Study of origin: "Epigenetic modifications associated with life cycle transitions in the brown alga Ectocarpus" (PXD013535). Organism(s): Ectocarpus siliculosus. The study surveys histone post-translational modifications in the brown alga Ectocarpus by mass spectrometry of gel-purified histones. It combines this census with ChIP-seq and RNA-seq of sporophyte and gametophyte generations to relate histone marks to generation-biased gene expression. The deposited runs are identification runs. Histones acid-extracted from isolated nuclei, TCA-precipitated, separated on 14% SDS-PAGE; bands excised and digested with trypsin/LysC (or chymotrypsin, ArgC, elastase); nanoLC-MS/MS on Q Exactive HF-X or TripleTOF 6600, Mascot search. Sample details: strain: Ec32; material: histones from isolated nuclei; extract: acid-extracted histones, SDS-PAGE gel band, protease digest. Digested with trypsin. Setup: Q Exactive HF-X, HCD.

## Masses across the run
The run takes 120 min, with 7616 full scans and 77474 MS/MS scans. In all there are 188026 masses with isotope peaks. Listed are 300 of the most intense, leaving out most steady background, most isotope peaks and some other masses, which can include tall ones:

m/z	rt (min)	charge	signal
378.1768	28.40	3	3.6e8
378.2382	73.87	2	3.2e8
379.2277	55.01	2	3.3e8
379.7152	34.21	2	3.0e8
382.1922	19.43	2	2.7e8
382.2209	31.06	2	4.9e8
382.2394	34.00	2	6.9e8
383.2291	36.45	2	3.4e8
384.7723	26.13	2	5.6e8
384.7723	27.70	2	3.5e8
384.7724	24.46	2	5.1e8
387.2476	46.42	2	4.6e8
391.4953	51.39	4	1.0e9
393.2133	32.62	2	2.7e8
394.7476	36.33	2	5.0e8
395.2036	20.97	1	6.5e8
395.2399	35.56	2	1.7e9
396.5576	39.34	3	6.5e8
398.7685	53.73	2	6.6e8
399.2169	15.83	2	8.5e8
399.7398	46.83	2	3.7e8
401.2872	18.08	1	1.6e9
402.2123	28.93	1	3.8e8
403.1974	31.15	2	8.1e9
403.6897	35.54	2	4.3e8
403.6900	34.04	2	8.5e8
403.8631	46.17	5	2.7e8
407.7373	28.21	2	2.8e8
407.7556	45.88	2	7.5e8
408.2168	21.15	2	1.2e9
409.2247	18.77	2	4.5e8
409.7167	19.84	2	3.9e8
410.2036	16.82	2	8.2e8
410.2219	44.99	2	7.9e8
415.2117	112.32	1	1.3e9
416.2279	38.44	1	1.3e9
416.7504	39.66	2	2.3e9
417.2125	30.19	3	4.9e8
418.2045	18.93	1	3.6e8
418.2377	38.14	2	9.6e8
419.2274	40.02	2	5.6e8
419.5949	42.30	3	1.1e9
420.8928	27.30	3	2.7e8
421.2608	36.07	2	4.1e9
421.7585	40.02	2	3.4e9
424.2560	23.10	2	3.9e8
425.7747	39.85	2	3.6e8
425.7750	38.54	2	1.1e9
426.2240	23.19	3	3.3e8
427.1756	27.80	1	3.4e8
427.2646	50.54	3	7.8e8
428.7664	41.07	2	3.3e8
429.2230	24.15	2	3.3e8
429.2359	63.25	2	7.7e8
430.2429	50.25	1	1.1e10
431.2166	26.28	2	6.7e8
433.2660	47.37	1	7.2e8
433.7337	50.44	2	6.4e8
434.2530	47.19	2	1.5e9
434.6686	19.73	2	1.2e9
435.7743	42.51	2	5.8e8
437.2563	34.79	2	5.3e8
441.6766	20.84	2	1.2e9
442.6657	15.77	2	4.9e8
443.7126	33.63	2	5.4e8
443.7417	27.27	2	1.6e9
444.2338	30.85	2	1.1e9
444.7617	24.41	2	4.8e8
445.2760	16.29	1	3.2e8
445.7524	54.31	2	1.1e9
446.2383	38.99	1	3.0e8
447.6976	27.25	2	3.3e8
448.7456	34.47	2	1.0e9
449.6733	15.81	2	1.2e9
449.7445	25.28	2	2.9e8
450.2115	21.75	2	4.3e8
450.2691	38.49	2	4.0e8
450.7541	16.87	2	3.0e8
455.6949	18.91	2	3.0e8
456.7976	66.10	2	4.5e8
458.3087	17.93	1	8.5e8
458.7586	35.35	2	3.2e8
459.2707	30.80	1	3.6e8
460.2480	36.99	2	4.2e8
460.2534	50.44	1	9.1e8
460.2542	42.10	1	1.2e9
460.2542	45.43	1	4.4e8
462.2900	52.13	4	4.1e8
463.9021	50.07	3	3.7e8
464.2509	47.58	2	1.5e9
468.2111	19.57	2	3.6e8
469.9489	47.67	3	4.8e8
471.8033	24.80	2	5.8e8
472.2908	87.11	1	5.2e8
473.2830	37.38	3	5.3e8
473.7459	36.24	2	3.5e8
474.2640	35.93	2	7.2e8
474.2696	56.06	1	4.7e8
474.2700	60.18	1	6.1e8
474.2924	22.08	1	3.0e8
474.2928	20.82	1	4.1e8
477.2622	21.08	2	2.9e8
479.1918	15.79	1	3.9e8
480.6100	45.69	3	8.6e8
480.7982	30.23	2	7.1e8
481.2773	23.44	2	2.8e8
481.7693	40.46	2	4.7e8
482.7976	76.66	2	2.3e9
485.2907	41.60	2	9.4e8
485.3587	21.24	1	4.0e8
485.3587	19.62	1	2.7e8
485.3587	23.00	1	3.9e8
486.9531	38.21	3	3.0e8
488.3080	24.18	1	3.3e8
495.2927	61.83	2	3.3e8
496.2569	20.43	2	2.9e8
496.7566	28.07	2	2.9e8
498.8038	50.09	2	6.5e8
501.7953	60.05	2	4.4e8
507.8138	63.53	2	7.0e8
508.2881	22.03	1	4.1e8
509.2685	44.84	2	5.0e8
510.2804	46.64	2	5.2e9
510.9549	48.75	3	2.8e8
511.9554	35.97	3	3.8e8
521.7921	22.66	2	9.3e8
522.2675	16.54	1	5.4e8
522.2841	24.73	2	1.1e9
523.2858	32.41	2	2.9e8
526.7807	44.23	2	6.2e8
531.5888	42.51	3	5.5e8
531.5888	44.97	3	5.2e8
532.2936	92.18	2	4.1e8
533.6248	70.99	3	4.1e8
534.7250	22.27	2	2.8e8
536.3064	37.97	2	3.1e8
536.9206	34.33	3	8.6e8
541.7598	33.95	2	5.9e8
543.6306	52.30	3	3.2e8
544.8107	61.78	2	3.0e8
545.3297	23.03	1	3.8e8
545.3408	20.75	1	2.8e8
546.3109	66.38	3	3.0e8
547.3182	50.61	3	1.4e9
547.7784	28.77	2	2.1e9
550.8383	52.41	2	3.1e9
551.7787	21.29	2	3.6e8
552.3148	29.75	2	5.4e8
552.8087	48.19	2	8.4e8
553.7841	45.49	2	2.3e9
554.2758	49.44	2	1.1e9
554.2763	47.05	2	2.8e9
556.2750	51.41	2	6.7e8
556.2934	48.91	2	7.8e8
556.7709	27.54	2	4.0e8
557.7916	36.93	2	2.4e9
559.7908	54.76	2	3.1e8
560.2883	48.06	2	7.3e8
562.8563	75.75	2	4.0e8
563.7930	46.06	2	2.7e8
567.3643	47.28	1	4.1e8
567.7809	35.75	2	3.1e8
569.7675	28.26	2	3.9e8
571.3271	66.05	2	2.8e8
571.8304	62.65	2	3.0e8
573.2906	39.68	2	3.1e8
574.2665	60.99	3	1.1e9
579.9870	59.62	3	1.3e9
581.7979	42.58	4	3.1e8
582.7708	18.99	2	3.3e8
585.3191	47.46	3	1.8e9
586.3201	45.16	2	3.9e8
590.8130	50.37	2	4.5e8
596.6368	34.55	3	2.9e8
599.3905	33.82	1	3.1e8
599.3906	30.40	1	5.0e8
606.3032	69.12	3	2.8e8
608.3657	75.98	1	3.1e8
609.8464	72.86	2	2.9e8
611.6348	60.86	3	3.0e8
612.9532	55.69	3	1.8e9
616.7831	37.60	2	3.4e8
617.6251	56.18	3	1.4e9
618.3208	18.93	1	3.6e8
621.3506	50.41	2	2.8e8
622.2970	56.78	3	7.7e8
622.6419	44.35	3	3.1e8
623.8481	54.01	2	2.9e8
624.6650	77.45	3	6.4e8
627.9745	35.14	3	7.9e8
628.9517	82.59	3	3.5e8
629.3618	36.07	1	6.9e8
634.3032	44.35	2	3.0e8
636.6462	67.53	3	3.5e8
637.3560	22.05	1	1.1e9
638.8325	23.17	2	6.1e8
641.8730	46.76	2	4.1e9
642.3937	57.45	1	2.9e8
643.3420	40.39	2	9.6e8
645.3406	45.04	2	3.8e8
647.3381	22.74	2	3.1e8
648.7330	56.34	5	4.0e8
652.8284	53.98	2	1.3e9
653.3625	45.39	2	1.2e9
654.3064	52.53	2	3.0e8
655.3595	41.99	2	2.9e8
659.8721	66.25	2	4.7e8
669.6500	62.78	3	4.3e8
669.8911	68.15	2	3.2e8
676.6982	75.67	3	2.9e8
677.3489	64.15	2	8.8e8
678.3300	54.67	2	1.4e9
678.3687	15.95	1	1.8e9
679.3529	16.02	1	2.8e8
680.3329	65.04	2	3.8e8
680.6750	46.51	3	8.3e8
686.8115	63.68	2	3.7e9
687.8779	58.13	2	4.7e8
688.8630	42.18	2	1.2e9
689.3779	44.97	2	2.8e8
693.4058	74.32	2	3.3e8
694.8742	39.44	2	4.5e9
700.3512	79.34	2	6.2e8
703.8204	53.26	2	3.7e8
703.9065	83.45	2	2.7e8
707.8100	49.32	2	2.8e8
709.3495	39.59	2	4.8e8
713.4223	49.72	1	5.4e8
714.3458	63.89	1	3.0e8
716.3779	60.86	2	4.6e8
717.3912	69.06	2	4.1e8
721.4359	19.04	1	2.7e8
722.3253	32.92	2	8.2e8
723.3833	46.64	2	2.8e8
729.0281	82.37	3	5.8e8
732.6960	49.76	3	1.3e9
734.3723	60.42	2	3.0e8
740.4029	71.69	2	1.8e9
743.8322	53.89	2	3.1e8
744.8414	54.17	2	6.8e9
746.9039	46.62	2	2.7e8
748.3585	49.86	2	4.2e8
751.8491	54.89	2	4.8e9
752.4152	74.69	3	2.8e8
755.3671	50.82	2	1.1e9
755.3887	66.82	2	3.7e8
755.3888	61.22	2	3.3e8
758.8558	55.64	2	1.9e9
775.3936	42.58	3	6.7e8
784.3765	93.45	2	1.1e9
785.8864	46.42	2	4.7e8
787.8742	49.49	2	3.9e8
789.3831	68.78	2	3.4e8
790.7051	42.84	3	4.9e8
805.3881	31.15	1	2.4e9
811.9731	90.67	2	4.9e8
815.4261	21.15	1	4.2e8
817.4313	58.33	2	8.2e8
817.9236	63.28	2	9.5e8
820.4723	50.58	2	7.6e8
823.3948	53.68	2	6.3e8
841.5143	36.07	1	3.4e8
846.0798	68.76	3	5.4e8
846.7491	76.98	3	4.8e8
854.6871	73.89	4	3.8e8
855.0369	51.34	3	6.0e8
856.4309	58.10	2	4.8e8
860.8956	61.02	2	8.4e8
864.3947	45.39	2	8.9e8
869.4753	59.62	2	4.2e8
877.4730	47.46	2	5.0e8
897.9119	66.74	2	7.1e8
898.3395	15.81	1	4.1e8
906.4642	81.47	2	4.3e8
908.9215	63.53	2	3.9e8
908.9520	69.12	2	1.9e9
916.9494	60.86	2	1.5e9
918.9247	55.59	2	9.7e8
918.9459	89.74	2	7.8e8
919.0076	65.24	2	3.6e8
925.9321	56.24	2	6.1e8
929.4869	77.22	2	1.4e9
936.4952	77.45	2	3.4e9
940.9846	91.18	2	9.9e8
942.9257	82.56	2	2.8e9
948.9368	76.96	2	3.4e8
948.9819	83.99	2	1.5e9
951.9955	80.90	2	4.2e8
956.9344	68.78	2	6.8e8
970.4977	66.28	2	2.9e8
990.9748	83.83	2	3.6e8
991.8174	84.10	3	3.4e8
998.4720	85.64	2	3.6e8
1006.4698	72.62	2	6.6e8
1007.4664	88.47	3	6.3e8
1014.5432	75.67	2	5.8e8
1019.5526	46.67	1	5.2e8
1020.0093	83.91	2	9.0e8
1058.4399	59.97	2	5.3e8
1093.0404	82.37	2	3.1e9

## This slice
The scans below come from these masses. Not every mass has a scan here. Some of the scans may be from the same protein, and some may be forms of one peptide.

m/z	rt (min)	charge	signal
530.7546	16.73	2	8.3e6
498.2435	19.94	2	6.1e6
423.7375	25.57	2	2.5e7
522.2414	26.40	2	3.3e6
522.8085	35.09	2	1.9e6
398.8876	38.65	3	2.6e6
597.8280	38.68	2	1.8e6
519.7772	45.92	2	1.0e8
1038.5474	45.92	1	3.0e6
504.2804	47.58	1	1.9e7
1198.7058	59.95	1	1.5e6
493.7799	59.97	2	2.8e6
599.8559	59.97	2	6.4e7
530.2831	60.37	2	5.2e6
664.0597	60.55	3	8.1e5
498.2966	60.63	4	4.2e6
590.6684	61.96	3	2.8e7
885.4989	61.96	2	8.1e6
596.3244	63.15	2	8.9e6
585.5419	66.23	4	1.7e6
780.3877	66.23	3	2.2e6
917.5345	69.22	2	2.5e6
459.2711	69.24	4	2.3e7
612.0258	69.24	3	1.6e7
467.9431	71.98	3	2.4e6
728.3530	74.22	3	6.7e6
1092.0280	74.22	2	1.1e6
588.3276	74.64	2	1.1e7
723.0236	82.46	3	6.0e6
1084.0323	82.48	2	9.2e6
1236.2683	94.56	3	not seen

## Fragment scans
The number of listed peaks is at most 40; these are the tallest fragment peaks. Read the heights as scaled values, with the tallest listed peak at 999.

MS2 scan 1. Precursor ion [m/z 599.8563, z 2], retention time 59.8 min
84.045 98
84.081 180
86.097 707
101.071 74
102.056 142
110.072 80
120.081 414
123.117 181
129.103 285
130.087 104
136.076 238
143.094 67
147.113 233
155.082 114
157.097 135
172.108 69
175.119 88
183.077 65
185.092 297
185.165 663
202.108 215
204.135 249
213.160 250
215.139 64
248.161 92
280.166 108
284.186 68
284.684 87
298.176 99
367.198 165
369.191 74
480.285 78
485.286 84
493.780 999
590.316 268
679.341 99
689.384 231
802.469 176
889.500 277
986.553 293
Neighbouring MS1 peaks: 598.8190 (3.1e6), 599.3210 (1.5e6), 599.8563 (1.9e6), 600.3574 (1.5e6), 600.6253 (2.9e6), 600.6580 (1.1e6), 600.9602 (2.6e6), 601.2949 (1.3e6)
Possible peptides:
* VLPSIVNEVTK 99%
Interpreted peaks: 493.780 -> y9++, 86.097 -> Imm-L/I, 185.165 -> a2, 185.092 -> PS internal, 986.553 -> y9, 129.103 -> y1-H2O, 889.500 -> y8, 590.316 -> y5, 213.160 -> b2, 147.113 -> y1, 689.384 -> y6, 84.081 -> Imm-K-NH3, 802.469 -> y7, 102.056 -> Imm-E, 157.097 -> PS-CO internal, 280.166 -> LPS-H2O internal, 130.087 -> y1-NH3, 298.176 -> LPS internal, 84.045 -> Imm-E-H2O, 248.161 -> y2

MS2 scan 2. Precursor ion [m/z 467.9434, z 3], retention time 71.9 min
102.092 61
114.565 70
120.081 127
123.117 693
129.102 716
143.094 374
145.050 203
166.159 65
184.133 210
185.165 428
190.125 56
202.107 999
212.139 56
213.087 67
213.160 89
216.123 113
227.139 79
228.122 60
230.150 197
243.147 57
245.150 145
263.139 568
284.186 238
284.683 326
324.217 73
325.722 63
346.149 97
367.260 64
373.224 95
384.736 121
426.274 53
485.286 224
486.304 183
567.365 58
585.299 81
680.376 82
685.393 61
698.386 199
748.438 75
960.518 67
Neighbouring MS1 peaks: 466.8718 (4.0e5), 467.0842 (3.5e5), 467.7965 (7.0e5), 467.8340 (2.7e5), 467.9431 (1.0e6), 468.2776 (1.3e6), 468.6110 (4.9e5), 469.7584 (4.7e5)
Possible peptides:
* VLTKPDPFKLPF 75%
Interpreted peaks: 263.139 -> y2, 185.165 -> a2, 486.304 -> y4-H2O, 120.081 -> Imm-F, 213.160 -> b2, 748.438 -> y6, 960.518 -> y8

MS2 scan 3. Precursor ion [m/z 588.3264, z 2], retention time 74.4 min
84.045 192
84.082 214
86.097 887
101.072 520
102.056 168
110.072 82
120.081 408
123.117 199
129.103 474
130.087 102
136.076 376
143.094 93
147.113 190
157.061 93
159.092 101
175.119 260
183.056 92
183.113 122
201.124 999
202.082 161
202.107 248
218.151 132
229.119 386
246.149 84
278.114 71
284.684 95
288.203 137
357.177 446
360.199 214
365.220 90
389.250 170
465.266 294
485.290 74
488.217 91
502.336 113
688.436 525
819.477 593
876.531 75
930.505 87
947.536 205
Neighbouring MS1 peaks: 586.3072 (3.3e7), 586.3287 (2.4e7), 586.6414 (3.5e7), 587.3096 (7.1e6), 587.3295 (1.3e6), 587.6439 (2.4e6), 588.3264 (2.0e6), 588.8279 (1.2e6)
Possible peptides:
* DLQMVSITLR 99%
Interpreted peaks: 201.124 -> a2, 86.097 -> Imm-L/I, 819.477 -> y7, 688.436 -> y6, 101.072 -> Imm-Q, 357.177 -> b3, 229.119 -> b2, 465.266 -> y8-H2O++, 175.119 -> y1, 947.536 -> y8, 84.045 -> Imm-Q-NH3, 389.250 -> y3, 288.203 -> y2, 502.336 -> y4, 488.217 -> b4, 930.505 -> y8-NH3

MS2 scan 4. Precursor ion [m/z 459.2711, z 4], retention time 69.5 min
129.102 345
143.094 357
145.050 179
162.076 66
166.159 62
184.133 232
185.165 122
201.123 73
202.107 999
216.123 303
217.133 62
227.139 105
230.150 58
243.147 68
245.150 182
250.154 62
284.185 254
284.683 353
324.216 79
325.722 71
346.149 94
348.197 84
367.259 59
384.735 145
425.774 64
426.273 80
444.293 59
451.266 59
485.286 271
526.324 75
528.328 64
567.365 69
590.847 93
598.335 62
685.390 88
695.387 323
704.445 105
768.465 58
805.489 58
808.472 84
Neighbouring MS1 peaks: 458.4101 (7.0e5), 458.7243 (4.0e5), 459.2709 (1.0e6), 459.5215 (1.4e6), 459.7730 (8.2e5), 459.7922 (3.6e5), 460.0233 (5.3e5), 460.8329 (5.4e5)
Possible peptides:
* VLTKPDPFKLPFIYR 90%
Interpreted peaks: 695.387 -> y5, 185.165 -> a2, 590.847 -> y9++, 348.197 -> y5++, 808.472 -> y6, 598.335 -> y4, 451.266 -> y3

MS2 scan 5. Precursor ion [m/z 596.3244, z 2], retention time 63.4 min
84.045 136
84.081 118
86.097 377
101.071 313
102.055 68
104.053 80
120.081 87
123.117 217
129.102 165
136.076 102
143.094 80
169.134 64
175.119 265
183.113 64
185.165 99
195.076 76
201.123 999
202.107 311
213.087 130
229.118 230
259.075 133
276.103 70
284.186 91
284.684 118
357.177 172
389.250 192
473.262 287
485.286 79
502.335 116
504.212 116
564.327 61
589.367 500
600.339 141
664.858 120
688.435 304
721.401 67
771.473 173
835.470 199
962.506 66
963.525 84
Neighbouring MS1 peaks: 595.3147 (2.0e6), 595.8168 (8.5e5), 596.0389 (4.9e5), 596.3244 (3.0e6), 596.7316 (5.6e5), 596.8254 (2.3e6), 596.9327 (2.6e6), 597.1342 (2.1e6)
Relative to scan 3, this peptide measures about 16.00 Da heavier. Shared peaks include scan 3's b2, b3, y1, y3, y4 and y6. Moved by the same mass: that scan's b4 to 504.212, y7 to 835.470, y8 to 963.525.
Possible peptides:
* DLQM[Oxidation]VSITLR 99%
Interpreted peaks: 201.123 -> a2, 589.367 -> y5, 86.097 -> Imm-L/I, 101.071 -> Imm-Q, 688.435 -> y6, 473.262 -> y8-H2O++, 175.119 -> y1, 229.118 -> b2, 835.470 -> y7, 389.250 -> y3, 771.473 -> y7-CH4SO, 357.177 -> b3, 84.045 -> Imm-Q-NH3, 504.212 -> b4, 502.335 -> y4, 963.525 -> y8, 104.053 -> Imm-M, 276.103 -> QM[Oxidation] internal, 564.327 -> precursor-CH4SO++

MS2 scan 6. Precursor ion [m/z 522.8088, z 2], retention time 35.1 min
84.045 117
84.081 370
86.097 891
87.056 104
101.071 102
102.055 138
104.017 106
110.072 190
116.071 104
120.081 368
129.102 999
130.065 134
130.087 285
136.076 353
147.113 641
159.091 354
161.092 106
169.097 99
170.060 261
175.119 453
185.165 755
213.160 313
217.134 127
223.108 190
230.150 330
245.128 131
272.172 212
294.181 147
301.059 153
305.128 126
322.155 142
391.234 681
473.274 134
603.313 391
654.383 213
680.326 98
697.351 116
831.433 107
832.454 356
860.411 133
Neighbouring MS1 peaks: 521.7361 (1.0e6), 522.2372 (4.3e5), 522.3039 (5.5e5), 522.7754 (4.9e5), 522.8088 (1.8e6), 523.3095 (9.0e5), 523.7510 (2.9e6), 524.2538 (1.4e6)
Possible peptides:
* VLTKPDPFK 99%
Interpreted peaks: 129.102 -> y1-H2O, 86.097 -> Imm-L/I, 185.165 -> a2, 391.234 -> y3, 147.113 -> y1, 603.313 -> y5, 84.081 -> Imm-K-NH3, 120.081 -> Imm-F, 832.454 -> y7, 230.150 -> TK internal, 213.160 -> b2, 130.087 -> y1-NH3, 654.383 -> b6, 294.181 -> y2, 473.274 -> y8++, 245.128 -> PF internal, 217.134 -> PF-CO internal

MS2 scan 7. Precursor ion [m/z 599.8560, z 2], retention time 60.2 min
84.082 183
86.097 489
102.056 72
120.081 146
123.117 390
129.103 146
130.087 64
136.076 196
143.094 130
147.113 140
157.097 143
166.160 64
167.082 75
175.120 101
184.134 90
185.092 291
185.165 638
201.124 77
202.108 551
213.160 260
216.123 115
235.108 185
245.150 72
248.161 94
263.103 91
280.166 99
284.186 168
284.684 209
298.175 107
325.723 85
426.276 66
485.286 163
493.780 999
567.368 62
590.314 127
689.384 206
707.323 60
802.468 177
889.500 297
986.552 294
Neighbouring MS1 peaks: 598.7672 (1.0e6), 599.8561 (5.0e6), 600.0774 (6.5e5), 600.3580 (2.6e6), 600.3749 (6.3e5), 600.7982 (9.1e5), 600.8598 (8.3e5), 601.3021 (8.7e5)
Same precursor as scan 1 and at about the same time. The peaks in common include that scan's y1, y2, y5, y6, y7, y8, y9 and y9++.
Possible peptides:
* VLPSIVNEVTK 99%
Interpreted peaks: 493.780 -> y9++, 185.165 -> a2, 86.097 -> Imm-L/I, 889.500 -> y8, 986.552 -> y9, 185.092 -> PS internal, 213.160 -> b2, 689.384 -> y6, 84.082 -> Imm-K-NH3, 802.468 -> y7, 129.103 -> y1-H2O, 157.097 -> PS-CO internal, 147.113 -> y1, 590.314 -> y5, 298.175 -> LPS internal, 280.166 -> LPS-H2O internal, 248.161 -> y2, 201.124 -> SI internal, 167.082 -> PS-H2O internal, 102.056 -> Imm-E, 130.087 -> y1-NH3

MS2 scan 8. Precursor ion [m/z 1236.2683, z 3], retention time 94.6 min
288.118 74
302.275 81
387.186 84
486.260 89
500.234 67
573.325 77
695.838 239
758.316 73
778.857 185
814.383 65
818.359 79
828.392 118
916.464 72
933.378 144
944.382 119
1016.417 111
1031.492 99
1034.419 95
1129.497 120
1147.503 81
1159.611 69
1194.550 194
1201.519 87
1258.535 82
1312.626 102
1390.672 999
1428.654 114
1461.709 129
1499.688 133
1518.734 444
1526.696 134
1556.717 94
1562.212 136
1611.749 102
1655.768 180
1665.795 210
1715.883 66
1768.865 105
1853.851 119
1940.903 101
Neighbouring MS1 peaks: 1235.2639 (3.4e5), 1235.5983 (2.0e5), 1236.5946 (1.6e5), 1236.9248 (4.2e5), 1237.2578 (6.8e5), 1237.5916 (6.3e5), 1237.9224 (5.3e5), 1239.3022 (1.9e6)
Possible peptides: no confident match

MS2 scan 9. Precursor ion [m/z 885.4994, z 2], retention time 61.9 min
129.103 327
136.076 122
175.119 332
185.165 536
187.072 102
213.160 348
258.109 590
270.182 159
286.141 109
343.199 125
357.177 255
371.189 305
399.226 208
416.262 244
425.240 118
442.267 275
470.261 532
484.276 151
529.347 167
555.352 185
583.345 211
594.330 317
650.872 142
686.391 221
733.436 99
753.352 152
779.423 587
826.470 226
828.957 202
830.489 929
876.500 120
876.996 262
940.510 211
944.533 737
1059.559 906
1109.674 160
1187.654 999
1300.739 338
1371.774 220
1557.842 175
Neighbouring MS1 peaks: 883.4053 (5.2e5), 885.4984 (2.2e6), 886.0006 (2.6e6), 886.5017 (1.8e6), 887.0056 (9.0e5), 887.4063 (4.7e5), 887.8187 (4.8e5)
Possible peptides:
* LVGEAIKDNPGFIQLR 99%
Interpreted peaks: 1187.654 -> y10, 830.489 -> y7, 1059.559 -> y9, 944.533 -> y8, 258.109 -> GEA internal, 779.423 -> y14++, 185.165 -> a2, 470.261 -> b5, 213.160 -> b2, 1300.739 -> y11, 175.119 -> y1, 594.330 -> y10++, 442.267 -> a5, 357.177 -> VGEA internal, 416.262 -> y3, 826.470 -> b8, 686.391 -> y12++, 1371.774 -> y12, 583.345 -> b6, 940.510 -> b9, 399.226 -> b4, 828.957 -> y15++, 555.352 -> a6, 1557.842 -> y14, 529.347 -> y4, 270.182 -> b3, 650.872 -> y11++, 876.500 -> precursor-H2O++, 286.141 -> VGE internal, 187.072 -> GE internal, 733.436 -> y6

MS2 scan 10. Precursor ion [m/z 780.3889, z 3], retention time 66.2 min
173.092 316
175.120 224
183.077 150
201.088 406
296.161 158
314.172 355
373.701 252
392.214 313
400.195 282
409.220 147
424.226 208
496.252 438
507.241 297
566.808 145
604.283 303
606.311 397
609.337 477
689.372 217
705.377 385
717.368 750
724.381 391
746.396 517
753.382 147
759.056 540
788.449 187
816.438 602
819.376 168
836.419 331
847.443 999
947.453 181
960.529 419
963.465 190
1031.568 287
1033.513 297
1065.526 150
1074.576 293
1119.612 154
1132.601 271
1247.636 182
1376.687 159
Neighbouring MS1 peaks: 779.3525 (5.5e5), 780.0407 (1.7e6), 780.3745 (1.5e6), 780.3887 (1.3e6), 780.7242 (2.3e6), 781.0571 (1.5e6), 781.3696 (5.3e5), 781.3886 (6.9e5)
Possible peptides:
* RAGDFGIVM[Oxidation]EDTAITHLSFSR 99%
Interpreted peaks: 847.443 -> y7, 717.368 -> b7, 816.438 -> b8, 759.056 -> precursor-CH4SO+++, 746.396 -> y6, 609.337 -> y5, 496.252 -> y4, 960.529 -> y8, 173.092 -> TA internal, 604.283 -> b6, 1031.568 -> y9, 400.195 -> b4, 1132.601 -> y10, 373.701 -> y6++, 175.120 -> y1, 689.372 -> a7, 424.226 -> y7++, 963.465 -> b9, 1247.636 -> y11, 1376.687 -> y12, 409.220 -> y3, 566.808 -> y10++
Another precursor seems to contribute: EALMTTVHAM[Oxidation]TATQMVVDGTSK (3+), giving 201.088 -> b2, 314.172 -> b3, 392.214 -> y4, 507.241 -> y5, 606.311 -> y6, 705.377 -> y7, 836.419 -> y8, 1065.526 -> y10

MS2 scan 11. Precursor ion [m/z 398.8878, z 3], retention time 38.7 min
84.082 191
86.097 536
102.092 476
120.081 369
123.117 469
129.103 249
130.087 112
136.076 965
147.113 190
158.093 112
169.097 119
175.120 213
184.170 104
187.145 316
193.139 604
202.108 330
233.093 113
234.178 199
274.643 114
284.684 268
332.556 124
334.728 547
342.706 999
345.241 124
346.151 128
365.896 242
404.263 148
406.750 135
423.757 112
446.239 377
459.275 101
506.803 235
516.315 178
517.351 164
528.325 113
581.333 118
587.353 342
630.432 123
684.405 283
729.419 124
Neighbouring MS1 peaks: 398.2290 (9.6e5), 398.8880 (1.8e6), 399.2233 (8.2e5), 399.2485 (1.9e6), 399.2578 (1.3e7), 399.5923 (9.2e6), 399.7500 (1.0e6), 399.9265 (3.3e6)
Possible peptides:
* YNASELLTKR 99%
Interpreted peaks: 136.076 -> Imm-Y, 86.097 -> Imm-L/I, 175.120 -> y1, 84.082 -> Imm-K-NH3, 517.351 -> y4, 404.263 -> y3, 630.432 -> y5, 423.757 -> y7++, 158.093 -> y1-NH3, 459.275 -> y8++

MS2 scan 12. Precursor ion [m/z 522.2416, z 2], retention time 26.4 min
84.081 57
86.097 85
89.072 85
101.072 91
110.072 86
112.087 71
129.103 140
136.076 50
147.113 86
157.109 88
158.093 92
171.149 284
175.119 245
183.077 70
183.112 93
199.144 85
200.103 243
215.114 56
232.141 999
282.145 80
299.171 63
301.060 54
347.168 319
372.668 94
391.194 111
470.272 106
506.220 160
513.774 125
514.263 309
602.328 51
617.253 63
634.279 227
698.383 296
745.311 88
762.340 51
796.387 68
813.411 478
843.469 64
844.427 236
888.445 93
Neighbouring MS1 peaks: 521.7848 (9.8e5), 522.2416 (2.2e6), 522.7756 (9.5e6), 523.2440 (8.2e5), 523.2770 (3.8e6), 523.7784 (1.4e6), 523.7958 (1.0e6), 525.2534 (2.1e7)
Possible peptides:
* [Gln->pyro-Glu]-QVAQQDSER 99%
Interpreted peaks: 175.119 -> y1, 634.279 -> y5, 506.220 -> y4, 391.194 -> y3, 372.668 -> y6-H2O++, 183.112 -> a2, 158.093 -> y1-NH3, 101.072 -> Imm-Q, 745.311 -> y6-NH3, 157.109 -> y1-H2O, 282.145 -> b3, 112.087 -> Imm-R-NH3, 299.171 -> VAQ internal, 617.253 -> y5-NH3, 762.340 -> y6

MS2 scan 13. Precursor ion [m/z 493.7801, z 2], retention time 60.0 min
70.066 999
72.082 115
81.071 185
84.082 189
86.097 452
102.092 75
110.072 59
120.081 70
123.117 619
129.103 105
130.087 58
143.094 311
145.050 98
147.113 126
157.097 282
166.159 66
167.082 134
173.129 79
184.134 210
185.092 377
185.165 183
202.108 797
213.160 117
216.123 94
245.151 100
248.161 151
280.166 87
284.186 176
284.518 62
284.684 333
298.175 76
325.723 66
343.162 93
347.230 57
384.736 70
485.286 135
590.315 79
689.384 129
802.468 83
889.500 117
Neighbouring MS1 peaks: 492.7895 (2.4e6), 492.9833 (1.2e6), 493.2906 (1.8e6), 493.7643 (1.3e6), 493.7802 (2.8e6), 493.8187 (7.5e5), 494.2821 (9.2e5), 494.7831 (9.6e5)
Against scan 7, this peptide measures about 212.15 Da lighter. The two peak together, so the shorter may have broken off the longer in the ion source. Recurring here: scan 7's y1, y2, y5, y6, y7 and y8.
Possible peptides:
* PSIVNEVTK 99%
Interpreted peaks: 70.066 -> Imm-P, 86.097 -> Imm-L/I, 185.092 -> b2, 157.097 -> a2, 84.082 -> Imm-K-NH3, 185.165 -> IV-CO internal, 248.161 -> y2, 167.082 -> b2-H2O, 689.384 -> y6, 147.113 -> y1, 213.160 -> IV internal, 889.500 -> y8, 72.082 -> Imm-V, 129.103 -> y1-H2O, 343.162 -> VNE internal, 280.166 -> b3-H2O, 802.468 -> y7, 590.315 -> y5, 298.175 -> b3, 130.087 -> y1-NH3, 347.230 -> y3

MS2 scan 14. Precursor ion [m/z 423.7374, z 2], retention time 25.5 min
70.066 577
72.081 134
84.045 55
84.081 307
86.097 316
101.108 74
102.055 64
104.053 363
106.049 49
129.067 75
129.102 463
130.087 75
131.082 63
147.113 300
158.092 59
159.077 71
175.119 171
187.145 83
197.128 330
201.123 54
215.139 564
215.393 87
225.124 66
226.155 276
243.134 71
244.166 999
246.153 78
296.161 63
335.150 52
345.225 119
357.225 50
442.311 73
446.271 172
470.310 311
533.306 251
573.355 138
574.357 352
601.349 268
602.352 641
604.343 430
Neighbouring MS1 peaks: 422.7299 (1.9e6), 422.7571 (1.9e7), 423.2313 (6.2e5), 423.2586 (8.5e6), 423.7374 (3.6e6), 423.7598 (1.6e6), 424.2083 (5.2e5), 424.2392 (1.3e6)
Possible peptides:
* EIASTVAR 99%
Interpreted peaks: 215.139 -> a2, 604.343 -> y6, 86.097 -> Imm-L/I, 533.306 -> y5, 446.271 -> y4, 175.119 -> y1, 72.081 -> Imm-V, 345.225 -> y3, 246.153 -> y2, 243.134 -> b2, 225.124 -> b2-H2O, 102.055 -> a1, 296.161 -> b3-H2O, 158.092 -> y1-NH3, 84.045 -> Imm-E-H2O

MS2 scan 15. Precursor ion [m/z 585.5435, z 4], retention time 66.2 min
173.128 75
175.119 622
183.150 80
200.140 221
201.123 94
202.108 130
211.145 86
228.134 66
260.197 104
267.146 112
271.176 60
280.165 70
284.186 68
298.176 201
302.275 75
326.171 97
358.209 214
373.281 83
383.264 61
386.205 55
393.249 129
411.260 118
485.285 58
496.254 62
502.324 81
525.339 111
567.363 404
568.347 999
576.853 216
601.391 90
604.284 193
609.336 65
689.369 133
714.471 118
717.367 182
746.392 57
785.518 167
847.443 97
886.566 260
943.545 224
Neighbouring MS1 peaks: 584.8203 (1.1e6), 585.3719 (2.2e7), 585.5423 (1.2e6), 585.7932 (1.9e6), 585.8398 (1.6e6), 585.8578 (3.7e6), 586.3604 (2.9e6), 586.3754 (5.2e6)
Same neutral mass as scan 10, in a different charge state and at about the same time. Recurring here: that scan's b6, b7, y1, y4, y5, y6 and y7.
Possible peptides:
* RAGDFGIVM[Oxidation]EDTAITHLSFSR 90%
Interpreted peaks: 175.119 -> y1, 604.284 -> b6, 717.367 -> b7, 689.369 -> a7, 847.443 -> y7, 609.336 -> y5, 496.254 -> y4, 746.392 -> y6

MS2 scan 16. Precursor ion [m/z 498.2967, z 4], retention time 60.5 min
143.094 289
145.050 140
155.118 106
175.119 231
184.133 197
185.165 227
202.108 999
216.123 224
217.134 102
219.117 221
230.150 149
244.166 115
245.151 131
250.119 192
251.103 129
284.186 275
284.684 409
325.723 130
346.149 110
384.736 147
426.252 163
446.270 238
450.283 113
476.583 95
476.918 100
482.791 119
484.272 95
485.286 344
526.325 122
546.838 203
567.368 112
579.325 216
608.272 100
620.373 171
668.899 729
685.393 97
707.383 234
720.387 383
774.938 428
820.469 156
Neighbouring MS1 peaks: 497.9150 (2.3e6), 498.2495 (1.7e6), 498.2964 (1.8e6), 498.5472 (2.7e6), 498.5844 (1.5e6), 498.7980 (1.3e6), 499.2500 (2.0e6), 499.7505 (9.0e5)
Possible peptides:
* VLTKPDPFKLPFIYRR 90%
Interpreted peaks: 668.899 -> y10++, 774.938 -> y12++, 446.270 -> y10+++, 175.119 -> y1, 185.165 -> a2, 546.838 -> y8++, 620.373 -> y9++, 426.252 -> y6++, 482.791 -> y7++
Another precursor seems to contribute: M[Oxidation]VDYFLQEFKR (3+), giving 450.283 -> y3, 579.325 -> y4, 707.383 -> y5, 820.469 -> y6

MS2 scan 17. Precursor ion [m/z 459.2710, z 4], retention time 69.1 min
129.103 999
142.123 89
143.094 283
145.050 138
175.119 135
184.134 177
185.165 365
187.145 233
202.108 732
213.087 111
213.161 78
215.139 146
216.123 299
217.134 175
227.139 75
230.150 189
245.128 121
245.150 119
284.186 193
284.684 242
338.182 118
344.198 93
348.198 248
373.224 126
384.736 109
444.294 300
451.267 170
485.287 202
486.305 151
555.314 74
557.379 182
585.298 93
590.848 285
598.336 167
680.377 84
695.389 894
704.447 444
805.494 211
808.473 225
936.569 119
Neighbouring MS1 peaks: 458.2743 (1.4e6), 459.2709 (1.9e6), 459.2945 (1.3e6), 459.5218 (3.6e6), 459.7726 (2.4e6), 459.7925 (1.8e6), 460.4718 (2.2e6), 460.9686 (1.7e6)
The same precursor as scan 4 and at about the same time. The peaks in common include scan 4's y3, y4, y5, y5++, y6 and y9++.
Possible peptides:
* VLTKPDPFKLPFIYR 99%
Interpreted peaks: 695.389 -> y5, 185.165 -> a2, 590.848 -> y9++, 348.198 -> y5++, 808.473 -> y6, 451.267 -> y3, 598.336 -> y4, 486.305 -> PFKL internal, 175.119 -> y1, 373.224 -> PFK internal, 936.569 -> y7, 338.182 -> y2, 213.161 -> b2

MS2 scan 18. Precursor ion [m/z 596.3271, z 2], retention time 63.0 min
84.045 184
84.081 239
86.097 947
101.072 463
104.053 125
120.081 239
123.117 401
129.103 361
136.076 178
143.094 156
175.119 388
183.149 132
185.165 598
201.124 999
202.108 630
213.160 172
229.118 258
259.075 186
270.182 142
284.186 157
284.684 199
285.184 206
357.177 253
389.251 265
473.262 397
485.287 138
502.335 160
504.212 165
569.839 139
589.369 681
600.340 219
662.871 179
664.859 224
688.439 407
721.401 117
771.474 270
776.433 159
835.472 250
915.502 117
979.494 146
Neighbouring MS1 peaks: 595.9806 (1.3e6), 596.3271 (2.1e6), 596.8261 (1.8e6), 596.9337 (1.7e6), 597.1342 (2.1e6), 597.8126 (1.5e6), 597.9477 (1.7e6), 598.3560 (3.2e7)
The same precursor as scan 5 and at about the same time. Shared peaks include that scan's b3, b4, y1, y3, y4, y5, y6 and y7.
Possible peptides:
* DLQM[Oxidation]VSITLR 90%
Interpreted peaks: 201.124 -> a2, 86.097 -> Imm-L/I, 589.369 -> y5, 101.072 -> Imm-Q, 688.439 -> y6, 473.262 -> y8-H2O++, 175.119 -> y1, 771.474 -> y7-CH4SO, 389.251 -> y3, 229.118 -> b2, 357.177 -> b3, 835.472 -> y7, 84.045 -> Imm-Q-NH3, 504.212 -> b4, 502.335 -> y4, 104.053 -> Imm-M

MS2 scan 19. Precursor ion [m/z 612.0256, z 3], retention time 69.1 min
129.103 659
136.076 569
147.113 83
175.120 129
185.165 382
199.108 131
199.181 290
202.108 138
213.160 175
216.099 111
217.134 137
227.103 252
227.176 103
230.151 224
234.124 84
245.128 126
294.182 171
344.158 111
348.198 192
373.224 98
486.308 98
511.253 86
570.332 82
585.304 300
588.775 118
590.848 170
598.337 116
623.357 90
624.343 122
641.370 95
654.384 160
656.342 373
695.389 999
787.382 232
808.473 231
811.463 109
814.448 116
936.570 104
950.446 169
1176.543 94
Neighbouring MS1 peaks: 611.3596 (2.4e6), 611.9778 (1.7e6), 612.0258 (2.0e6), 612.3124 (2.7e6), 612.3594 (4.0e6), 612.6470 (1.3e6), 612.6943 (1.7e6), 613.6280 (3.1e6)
Same neutral mass as scan 17, at another charge and at about the same time. Recurring here: that scan's b2, y1, y4, y5, y5++, y6, y7 and y9++.
Possible peptides:
* VLTKPDPFKLPFIYR 99%
Interpreted peaks: 695.389 -> y5, 136.076 -> Imm-Y, 185.165 -> a2, 585.304 -> PDPFK internal, 808.473 -> y6, 230.151 -> TK internal, 348.198 -> y5++, 213.160 -> b2, 590.848 -> y9++, 654.384 -> b6, 217.134 -> PF-CO internal, 175.120 -> y1, 245.128 -> PF internal, 598.337 -> y4, 811.463 -> y13++, 936.570 -> y7, 486.308 -> PFKL internal, 373.224 -> PFK internal

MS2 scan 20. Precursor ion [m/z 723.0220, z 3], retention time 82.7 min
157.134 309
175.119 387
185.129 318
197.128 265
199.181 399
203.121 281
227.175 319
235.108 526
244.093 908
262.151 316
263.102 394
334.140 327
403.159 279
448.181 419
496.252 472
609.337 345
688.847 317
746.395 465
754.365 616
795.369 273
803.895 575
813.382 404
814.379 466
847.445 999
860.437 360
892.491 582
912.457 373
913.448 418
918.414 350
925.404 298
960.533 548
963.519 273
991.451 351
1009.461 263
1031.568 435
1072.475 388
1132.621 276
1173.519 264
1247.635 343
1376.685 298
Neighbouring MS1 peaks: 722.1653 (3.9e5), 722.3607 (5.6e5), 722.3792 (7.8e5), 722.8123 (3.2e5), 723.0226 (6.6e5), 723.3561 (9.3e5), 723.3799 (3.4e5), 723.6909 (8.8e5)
Compared with scan 10, the neutral mass is about 172.10 Da lighter. The peaks in common include scan 10's y5, y6, y7, y8, y9, y10, y11 and y12.
Possible peptides:
* AGDFGIVMEDTAITHLSFSR 99%
Interpreted peaks: 847.445 -> y7, 244.093 -> b3, 754.365 -> y13++, 803.895 -> y14++, 960.533 -> y8, 235.108 -> SF internal, 496.252 -> y4, 746.395 -> y6, 1031.568 -> y9, 448.181 -> b5, 263.102 -> DF internal, 175.119 -> y1, 860.437 -> y15++, 609.337 -> y5, 1247.635 -> y11, 185.129 -> AI internal, 688.847 -> y12++, 262.151 -> y2, 157.134 -> AI-CO internal, 1376.685 -> y12, 1132.621 -> y10

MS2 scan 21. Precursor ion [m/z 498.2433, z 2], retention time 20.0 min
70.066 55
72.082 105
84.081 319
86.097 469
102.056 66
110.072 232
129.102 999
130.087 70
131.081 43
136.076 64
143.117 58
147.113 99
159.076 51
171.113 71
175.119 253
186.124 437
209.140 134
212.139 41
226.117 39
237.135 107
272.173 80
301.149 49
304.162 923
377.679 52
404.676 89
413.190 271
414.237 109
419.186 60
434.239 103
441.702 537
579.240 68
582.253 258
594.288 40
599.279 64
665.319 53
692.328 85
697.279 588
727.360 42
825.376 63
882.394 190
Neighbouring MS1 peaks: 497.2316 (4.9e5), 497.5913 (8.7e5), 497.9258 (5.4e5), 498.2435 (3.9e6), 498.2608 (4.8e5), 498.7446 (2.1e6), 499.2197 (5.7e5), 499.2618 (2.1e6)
Possible peptides:
* LGKDYDER 99%
Interpreted peaks: 304.162 -> y2, 697.279 -> y5, 441.702 -> y7++, 86.097 -> Imm-L/I, 186.124 -> GK internal, 84.081 -> Imm-K-NH3, 413.190 -> y6++, 582.253 -> y4, 175.119 -> y1, 882.394 -> y7, 414.237 -> b4, 404.676 -> y6-NH3++, 692.328 -> b6, 171.113 -> b2, 102.056 -> Imm-E, 136.076 -> Imm-Y, 825.376 -> y6, 419.186 -> y3, 143.117 -> a2, 301.149 -> GKD internal

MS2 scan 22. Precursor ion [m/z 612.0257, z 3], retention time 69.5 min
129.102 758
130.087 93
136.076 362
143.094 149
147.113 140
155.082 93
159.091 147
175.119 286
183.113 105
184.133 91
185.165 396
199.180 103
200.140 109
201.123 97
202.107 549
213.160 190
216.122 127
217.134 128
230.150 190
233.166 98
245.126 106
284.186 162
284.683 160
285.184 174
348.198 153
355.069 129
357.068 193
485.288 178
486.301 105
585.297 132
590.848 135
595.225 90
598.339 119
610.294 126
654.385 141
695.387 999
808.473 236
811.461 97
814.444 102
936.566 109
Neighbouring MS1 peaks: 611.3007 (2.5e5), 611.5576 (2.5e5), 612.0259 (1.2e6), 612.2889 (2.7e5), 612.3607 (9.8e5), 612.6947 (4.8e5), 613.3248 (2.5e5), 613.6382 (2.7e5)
The same neutral mass as scan 4, at another charge and at about the same time. Shared peaks include that scan's y4, y5, y5++, y6 and y9++.
Possible peptides:
* VLTKPDPFKLPFIYR 99%
Interpreted peaks: 695.387 -> y5, 185.165 -> a2, 136.076 -> Imm-Y, 175.119 -> y1, 808.473 -> y6, 230.150 -> TK internal, 213.160 -> b2, 348.198 -> y5++, 654.385 -> b6, 590.848 -> y9++, 598.339 -> y4, 936.566 -> y7, 811.461 -> y13++

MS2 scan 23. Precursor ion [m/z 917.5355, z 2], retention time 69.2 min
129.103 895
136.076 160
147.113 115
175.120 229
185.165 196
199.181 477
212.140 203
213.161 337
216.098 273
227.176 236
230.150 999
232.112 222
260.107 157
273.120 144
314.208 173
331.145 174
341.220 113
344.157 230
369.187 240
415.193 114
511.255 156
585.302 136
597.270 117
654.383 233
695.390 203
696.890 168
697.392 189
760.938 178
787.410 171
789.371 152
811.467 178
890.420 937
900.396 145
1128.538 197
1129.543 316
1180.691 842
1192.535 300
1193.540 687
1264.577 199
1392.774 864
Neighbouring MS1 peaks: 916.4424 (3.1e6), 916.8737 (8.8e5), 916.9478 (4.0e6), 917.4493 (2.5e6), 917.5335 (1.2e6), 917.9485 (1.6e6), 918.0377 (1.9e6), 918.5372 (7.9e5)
The same neutral mass as scan 22, at another charge and at about the same time. Recurring here: that scan's b2, b6, y1, y5 and y13++.
Possible peptides:
* VLTKPDPFKLPFIYR 90%
Interpreted peaks: 1392.774 -> y11, 1180.691 -> y9, 213.161 -> b2, 654.383 -> b6, 175.120 -> y1, 695.390 -> y5, 185.165 -> a2, 697.392 -> y11++ isotope, 811.467 -> y13++, 760.938 -> y12++, 314.208 -> b3, 696.890 -> y11++, 136.076 -> Imm-Y, 585.302 -> PDPFK internal

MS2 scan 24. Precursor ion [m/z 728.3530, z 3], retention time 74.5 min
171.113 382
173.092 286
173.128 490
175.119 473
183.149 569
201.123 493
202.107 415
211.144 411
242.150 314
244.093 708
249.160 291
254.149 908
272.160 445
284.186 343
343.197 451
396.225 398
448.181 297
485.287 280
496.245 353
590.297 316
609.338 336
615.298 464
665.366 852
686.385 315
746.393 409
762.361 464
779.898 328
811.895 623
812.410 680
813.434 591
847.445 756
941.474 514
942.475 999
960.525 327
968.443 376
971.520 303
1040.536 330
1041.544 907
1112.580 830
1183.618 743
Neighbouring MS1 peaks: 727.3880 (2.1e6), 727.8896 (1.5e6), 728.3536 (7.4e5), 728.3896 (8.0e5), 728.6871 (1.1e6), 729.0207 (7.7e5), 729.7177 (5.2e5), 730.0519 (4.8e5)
Compared with scan 20, the neutral mass is about 15.99 Da heavier. Recurring here: that scan's b3, b5, y1, y5, y6, y7 and y8. Moved by the same mass, divided by the ion's charge: that scan's y13++ to 762.361, y14++ to 811.895.
Possible peptides:
* AGDFGIVM[Oxidation]EDTAITHLSFSR 99%
Interpreted peaks: 847.445 -> y7, 244.093 -> b3, 811.895 -> y14++, 175.119 -> y1, 762.361 -> y13++, 746.393 -> y6, 609.338 -> y5, 779.898 -> y14-CH4SO++, 960.525 -> y8, 448.181 -> b5
Another precursor seems to contribute: ATVAAVEFGNFSLK (2+), giving 173.092 -> b2, 272.160 -> b3, 343.197 -> b4, 665.366 -> y6, 941.474 -> y8, 1040.536 -> y9

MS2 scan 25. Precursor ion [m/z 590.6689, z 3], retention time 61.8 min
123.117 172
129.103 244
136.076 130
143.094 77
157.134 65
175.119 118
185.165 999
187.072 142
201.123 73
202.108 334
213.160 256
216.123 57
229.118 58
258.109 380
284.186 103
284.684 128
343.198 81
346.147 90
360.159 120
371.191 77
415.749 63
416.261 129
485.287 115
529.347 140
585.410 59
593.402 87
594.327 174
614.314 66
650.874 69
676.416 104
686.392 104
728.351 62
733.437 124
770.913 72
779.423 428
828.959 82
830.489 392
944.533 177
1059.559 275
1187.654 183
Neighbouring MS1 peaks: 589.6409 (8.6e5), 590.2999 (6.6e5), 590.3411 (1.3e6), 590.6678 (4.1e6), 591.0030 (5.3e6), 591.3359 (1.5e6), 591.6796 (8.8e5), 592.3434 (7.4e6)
Same neutral mass as scan 9, in a different charge state and at about the same time. Recurring here: that scan's y8, y9, y10, y10++, y11++, y12++, y14++ and y15++.
Possible peptides:
* LVGEAIKDNPGFIQLR 99%
Interpreted peaks: 185.165 -> a2, 779.423 -> y14++, 830.489 -> y7, 258.109 -> GEA internal, 1059.559 -> y9, 213.160 -> b2, 1187.654 -> y10, 944.533 -> y8, 594.327 -> y10++, 187.072 -> GE internal, 529.347 -> y4, 416.261 -> y3, 733.437 -> y6, 175.119 -> y1, 686.392 -> y12++, 676.416 -> y5, 828.959 -> y15++, 371.191 -> GEAI internal, 770.913 -> y14-NH3++, 650.874 -> y11++, 415.749 -> y7++

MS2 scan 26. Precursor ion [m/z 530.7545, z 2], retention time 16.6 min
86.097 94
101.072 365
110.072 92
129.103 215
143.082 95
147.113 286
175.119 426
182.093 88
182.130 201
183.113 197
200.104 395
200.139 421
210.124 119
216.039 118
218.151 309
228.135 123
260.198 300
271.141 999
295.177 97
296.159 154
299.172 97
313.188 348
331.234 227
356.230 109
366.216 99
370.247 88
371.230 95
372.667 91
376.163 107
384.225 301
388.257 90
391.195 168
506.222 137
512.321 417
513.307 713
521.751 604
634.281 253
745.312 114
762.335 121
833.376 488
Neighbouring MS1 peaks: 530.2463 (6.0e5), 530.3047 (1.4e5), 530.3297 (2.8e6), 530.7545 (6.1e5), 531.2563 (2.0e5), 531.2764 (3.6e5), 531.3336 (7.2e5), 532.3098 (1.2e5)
Relative to scan 12, this peptide measures about 17.03 Da heavier. Shared peaks include that scan's y1, y3, y4, y5 and y6. Shifted by that mass: that scan's b3 to 299.172.
Possible peptides:
* QVAQQDSER 99%
Interpreted peaks: 521.751 -> precursor-H2O++, 833.376 -> y7, 175.119 -> y1, 200.139 -> a2, 101.072 -> a1, 634.281 -> y5, 391.195 -> y3, 506.222 -> y4, 228.135 -> b2, 762.335 -> y6, 210.124 -> b2-H2O, 745.312 -> y6-NH3, 299.172 -> b3, 372.667 -> y6-H2O++

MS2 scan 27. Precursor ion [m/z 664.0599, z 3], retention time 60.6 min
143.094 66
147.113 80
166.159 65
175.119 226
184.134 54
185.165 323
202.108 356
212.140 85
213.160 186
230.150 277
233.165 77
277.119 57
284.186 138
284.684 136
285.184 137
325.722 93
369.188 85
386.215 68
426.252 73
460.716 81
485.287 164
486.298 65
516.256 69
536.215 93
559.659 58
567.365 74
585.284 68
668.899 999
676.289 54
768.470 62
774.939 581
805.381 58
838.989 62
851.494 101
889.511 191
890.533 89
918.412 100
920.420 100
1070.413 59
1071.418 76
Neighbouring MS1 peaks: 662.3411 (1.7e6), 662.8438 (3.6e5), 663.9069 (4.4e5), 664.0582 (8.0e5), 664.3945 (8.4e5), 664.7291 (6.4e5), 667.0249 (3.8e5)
The same neutral mass as scan 16, in a different charge state and at about the same time. Recurring here: scan 16's y1, y6++, y10++ and y12++.
Possible peptides:
* VLTKPDPFKLPFIYRR 90%
Interpreted peaks: 668.899 -> y10++, 774.939 -> y12++, 185.165 -> a2, 230.150 -> TK internal, 175.119 -> y1, 889.511 -> y14++, 213.160 -> b2, 851.494 -> y6, 212.140 -> TK-H2O internal, 426.252 -> y6++, 838.989 -> y13++, 559.659 -> y13+++

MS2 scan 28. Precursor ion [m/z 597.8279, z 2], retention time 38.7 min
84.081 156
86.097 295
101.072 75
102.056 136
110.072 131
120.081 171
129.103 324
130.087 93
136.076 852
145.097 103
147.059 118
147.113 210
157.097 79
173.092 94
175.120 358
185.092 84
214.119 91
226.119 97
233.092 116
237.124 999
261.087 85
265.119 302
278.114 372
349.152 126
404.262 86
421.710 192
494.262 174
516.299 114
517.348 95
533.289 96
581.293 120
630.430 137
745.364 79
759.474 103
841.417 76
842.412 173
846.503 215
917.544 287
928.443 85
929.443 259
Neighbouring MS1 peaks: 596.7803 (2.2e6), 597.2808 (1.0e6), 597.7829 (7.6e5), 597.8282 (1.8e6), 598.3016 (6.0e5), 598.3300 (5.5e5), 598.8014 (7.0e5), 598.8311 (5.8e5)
Same neutral mass as scan 11, at another charge and at about the same time. The peaks in common include scan 11's y1, y3, y4 and y5.
Possible peptides:
* YNASELLTKR 99%
Interpreted peaks: 136.076 -> Imm-Y, 278.114 -> b2, 175.120 -> y1, 86.097 -> Imm-L/I, 917.544 -> y8, 846.503 -> y7, 84.081 -> Imm-K-NH3, 630.430 -> y5, 102.056 -> Imm-E, 349.152 -> b3, 516.299 -> y9++, 759.474 -> y6, 517.348 -> y4, 404.262 -> y3, 261.087 -> b2-NH3

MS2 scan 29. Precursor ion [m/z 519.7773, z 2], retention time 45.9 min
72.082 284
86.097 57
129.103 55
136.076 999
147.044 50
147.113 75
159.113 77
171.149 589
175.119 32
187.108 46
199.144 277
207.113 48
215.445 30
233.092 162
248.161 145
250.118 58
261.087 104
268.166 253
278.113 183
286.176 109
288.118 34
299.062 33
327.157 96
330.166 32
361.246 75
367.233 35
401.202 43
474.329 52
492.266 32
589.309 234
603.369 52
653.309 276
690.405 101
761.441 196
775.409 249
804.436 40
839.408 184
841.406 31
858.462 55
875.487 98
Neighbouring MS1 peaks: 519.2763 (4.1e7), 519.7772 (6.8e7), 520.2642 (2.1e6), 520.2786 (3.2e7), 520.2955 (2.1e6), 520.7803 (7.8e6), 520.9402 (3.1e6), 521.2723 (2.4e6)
Compared with scan 28, the neutral mass is about 156.10 Da lighter. Shared peaks include scan 28's b2. Moved by the same mass: that scan's y3 to 248.161 (y2 here), y4 to 361.246 (y3 here), y5 to 474.329 (y4 here), y6 to 603.369 (y5 here), y7 to 690.405 (y6 here).
Possible peptides:
* YNASELLTK 99%
Interpreted peaks: 136.076 -> Imm-Y, 761.441 -> y7, 278.113 -> b2, 248.161 -> y2, 261.087 -> b2-NH3, 690.405 -> y6, 875.487 -> y8, 361.246 -> y3, 147.113 -> y1, 250.118 -> a2, 86.097 -> Imm-L/I, 858.462 -> y8-NH3, 129.103 -> y1-H2O, 603.369 -> y5, 474.329 -> y4, 401.202 -> ASEL internal, 288.118 -> ASE internal, 330.166 -> SEL internal

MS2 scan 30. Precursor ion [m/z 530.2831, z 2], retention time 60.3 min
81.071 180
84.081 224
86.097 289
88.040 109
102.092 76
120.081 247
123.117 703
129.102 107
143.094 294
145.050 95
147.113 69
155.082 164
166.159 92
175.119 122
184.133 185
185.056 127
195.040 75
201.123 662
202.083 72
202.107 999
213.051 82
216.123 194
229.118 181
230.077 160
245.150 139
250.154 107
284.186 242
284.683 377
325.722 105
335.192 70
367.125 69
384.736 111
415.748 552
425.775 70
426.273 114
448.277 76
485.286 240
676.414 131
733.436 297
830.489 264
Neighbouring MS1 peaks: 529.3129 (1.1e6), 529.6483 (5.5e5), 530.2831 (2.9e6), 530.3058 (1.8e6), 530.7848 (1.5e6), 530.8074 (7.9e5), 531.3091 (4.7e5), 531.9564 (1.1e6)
Against scan 9, this peptide measures about 710.43 Da lighter. The peaks in common include that scan's y1, y6 and y7. Moved by the same mass: scan 9's b9 to 230.077 (b2 here).
Possible peptides:
* DNPGFIQLR 99%
Interpreted peaks: 415.748 -> y7++, 733.436 -> y6, 86.097 -> Imm-L/I, 830.489 -> y7, 120.081 -> Imm-F, 230.077 -> b2, 676.414 -> y5, 175.119 -> y1, 88.040 -> a1, 213.051 -> b2-NH3, 202.083 -> a2, 367.125 -> b4-NH3

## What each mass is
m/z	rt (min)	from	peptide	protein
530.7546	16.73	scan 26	QVAQQDSER	Phb2
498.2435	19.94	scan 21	LGKDYDER	Phb2
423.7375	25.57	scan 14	EIASTVAR	Phb2
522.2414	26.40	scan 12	[Gln->pyro-Glu]-QVAQQDSER	Phb2
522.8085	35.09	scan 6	VLTKPDPFK	Phb2
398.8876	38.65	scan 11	YNASELLTKR	Phb2
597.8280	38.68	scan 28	YNASELLTKR	Phb2
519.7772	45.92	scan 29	YNASELLTK	Phb2
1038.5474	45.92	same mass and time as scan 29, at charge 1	YNASELLTK	Phb2
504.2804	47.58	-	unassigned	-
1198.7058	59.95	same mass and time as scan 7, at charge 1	VLPSIVNEVTK	Phb2
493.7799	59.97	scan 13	PSIVNEVTK	Phb2
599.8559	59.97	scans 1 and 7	VLPSIVNEVTK	Phb2
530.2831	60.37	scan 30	DNPGFIQLR	Phb2
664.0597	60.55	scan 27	VLTKPDPFKLPFIYRR	Phb2
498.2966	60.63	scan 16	VLTKPDPFKLPFIYRR	Phb2
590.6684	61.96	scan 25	LVGEAIKDNPGFIQLR	Phb2
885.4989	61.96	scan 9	LVGEAIKDNPGFIQLR	Phb2
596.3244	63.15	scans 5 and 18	DLQM[Oxidation]VSITLR	Phb2
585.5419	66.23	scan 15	RAGDFGIVM[Oxidation]EDTAITHLSFSR	Phb2
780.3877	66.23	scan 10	RAGDFGIVM[Oxidation]EDTAITHLSFSR	Phb2
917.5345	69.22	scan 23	VLTKPDPFKLPFIYR	Phb2
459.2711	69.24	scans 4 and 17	VLTKPDPFKLPFIYR	Phb2
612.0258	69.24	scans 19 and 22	VLTKPDPFKLPFIYR	Phb2
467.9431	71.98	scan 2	VLTKPDPFKLPF (uncertain)	Phb2, if the peptide is right
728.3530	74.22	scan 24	AGDFGIVM[Oxidation]EDTAITHLSFSR	Phb2
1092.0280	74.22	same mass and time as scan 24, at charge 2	AGDFGIVM[Oxidation]EDTAITHLSFSR	Phb2
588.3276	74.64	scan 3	DLQMVSITLR	Phb2
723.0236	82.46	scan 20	AGDFGIVMEDTAITHLSFSR	Phb2
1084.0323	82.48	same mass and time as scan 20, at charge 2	AGDFGIVMEDTAITHLSFSR	Phb2
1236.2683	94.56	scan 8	unassigned	-

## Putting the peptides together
- Scans 1, 3, 4, 5, 6, 7, 9, 10, 11, 12, 13, 14, 15, 16, 17, 18, 19, 20, 21, 22, 23, 24, 25, 26, 27, 28, 29 and 30: 15 peptides of Prohibitin (Phb2, D7G0Y3). These scans cover residues 134-178, 184-193, 207-227, 237-245, 273-288 and 295-302 of its 340 residues. Scan 2 may belong here too.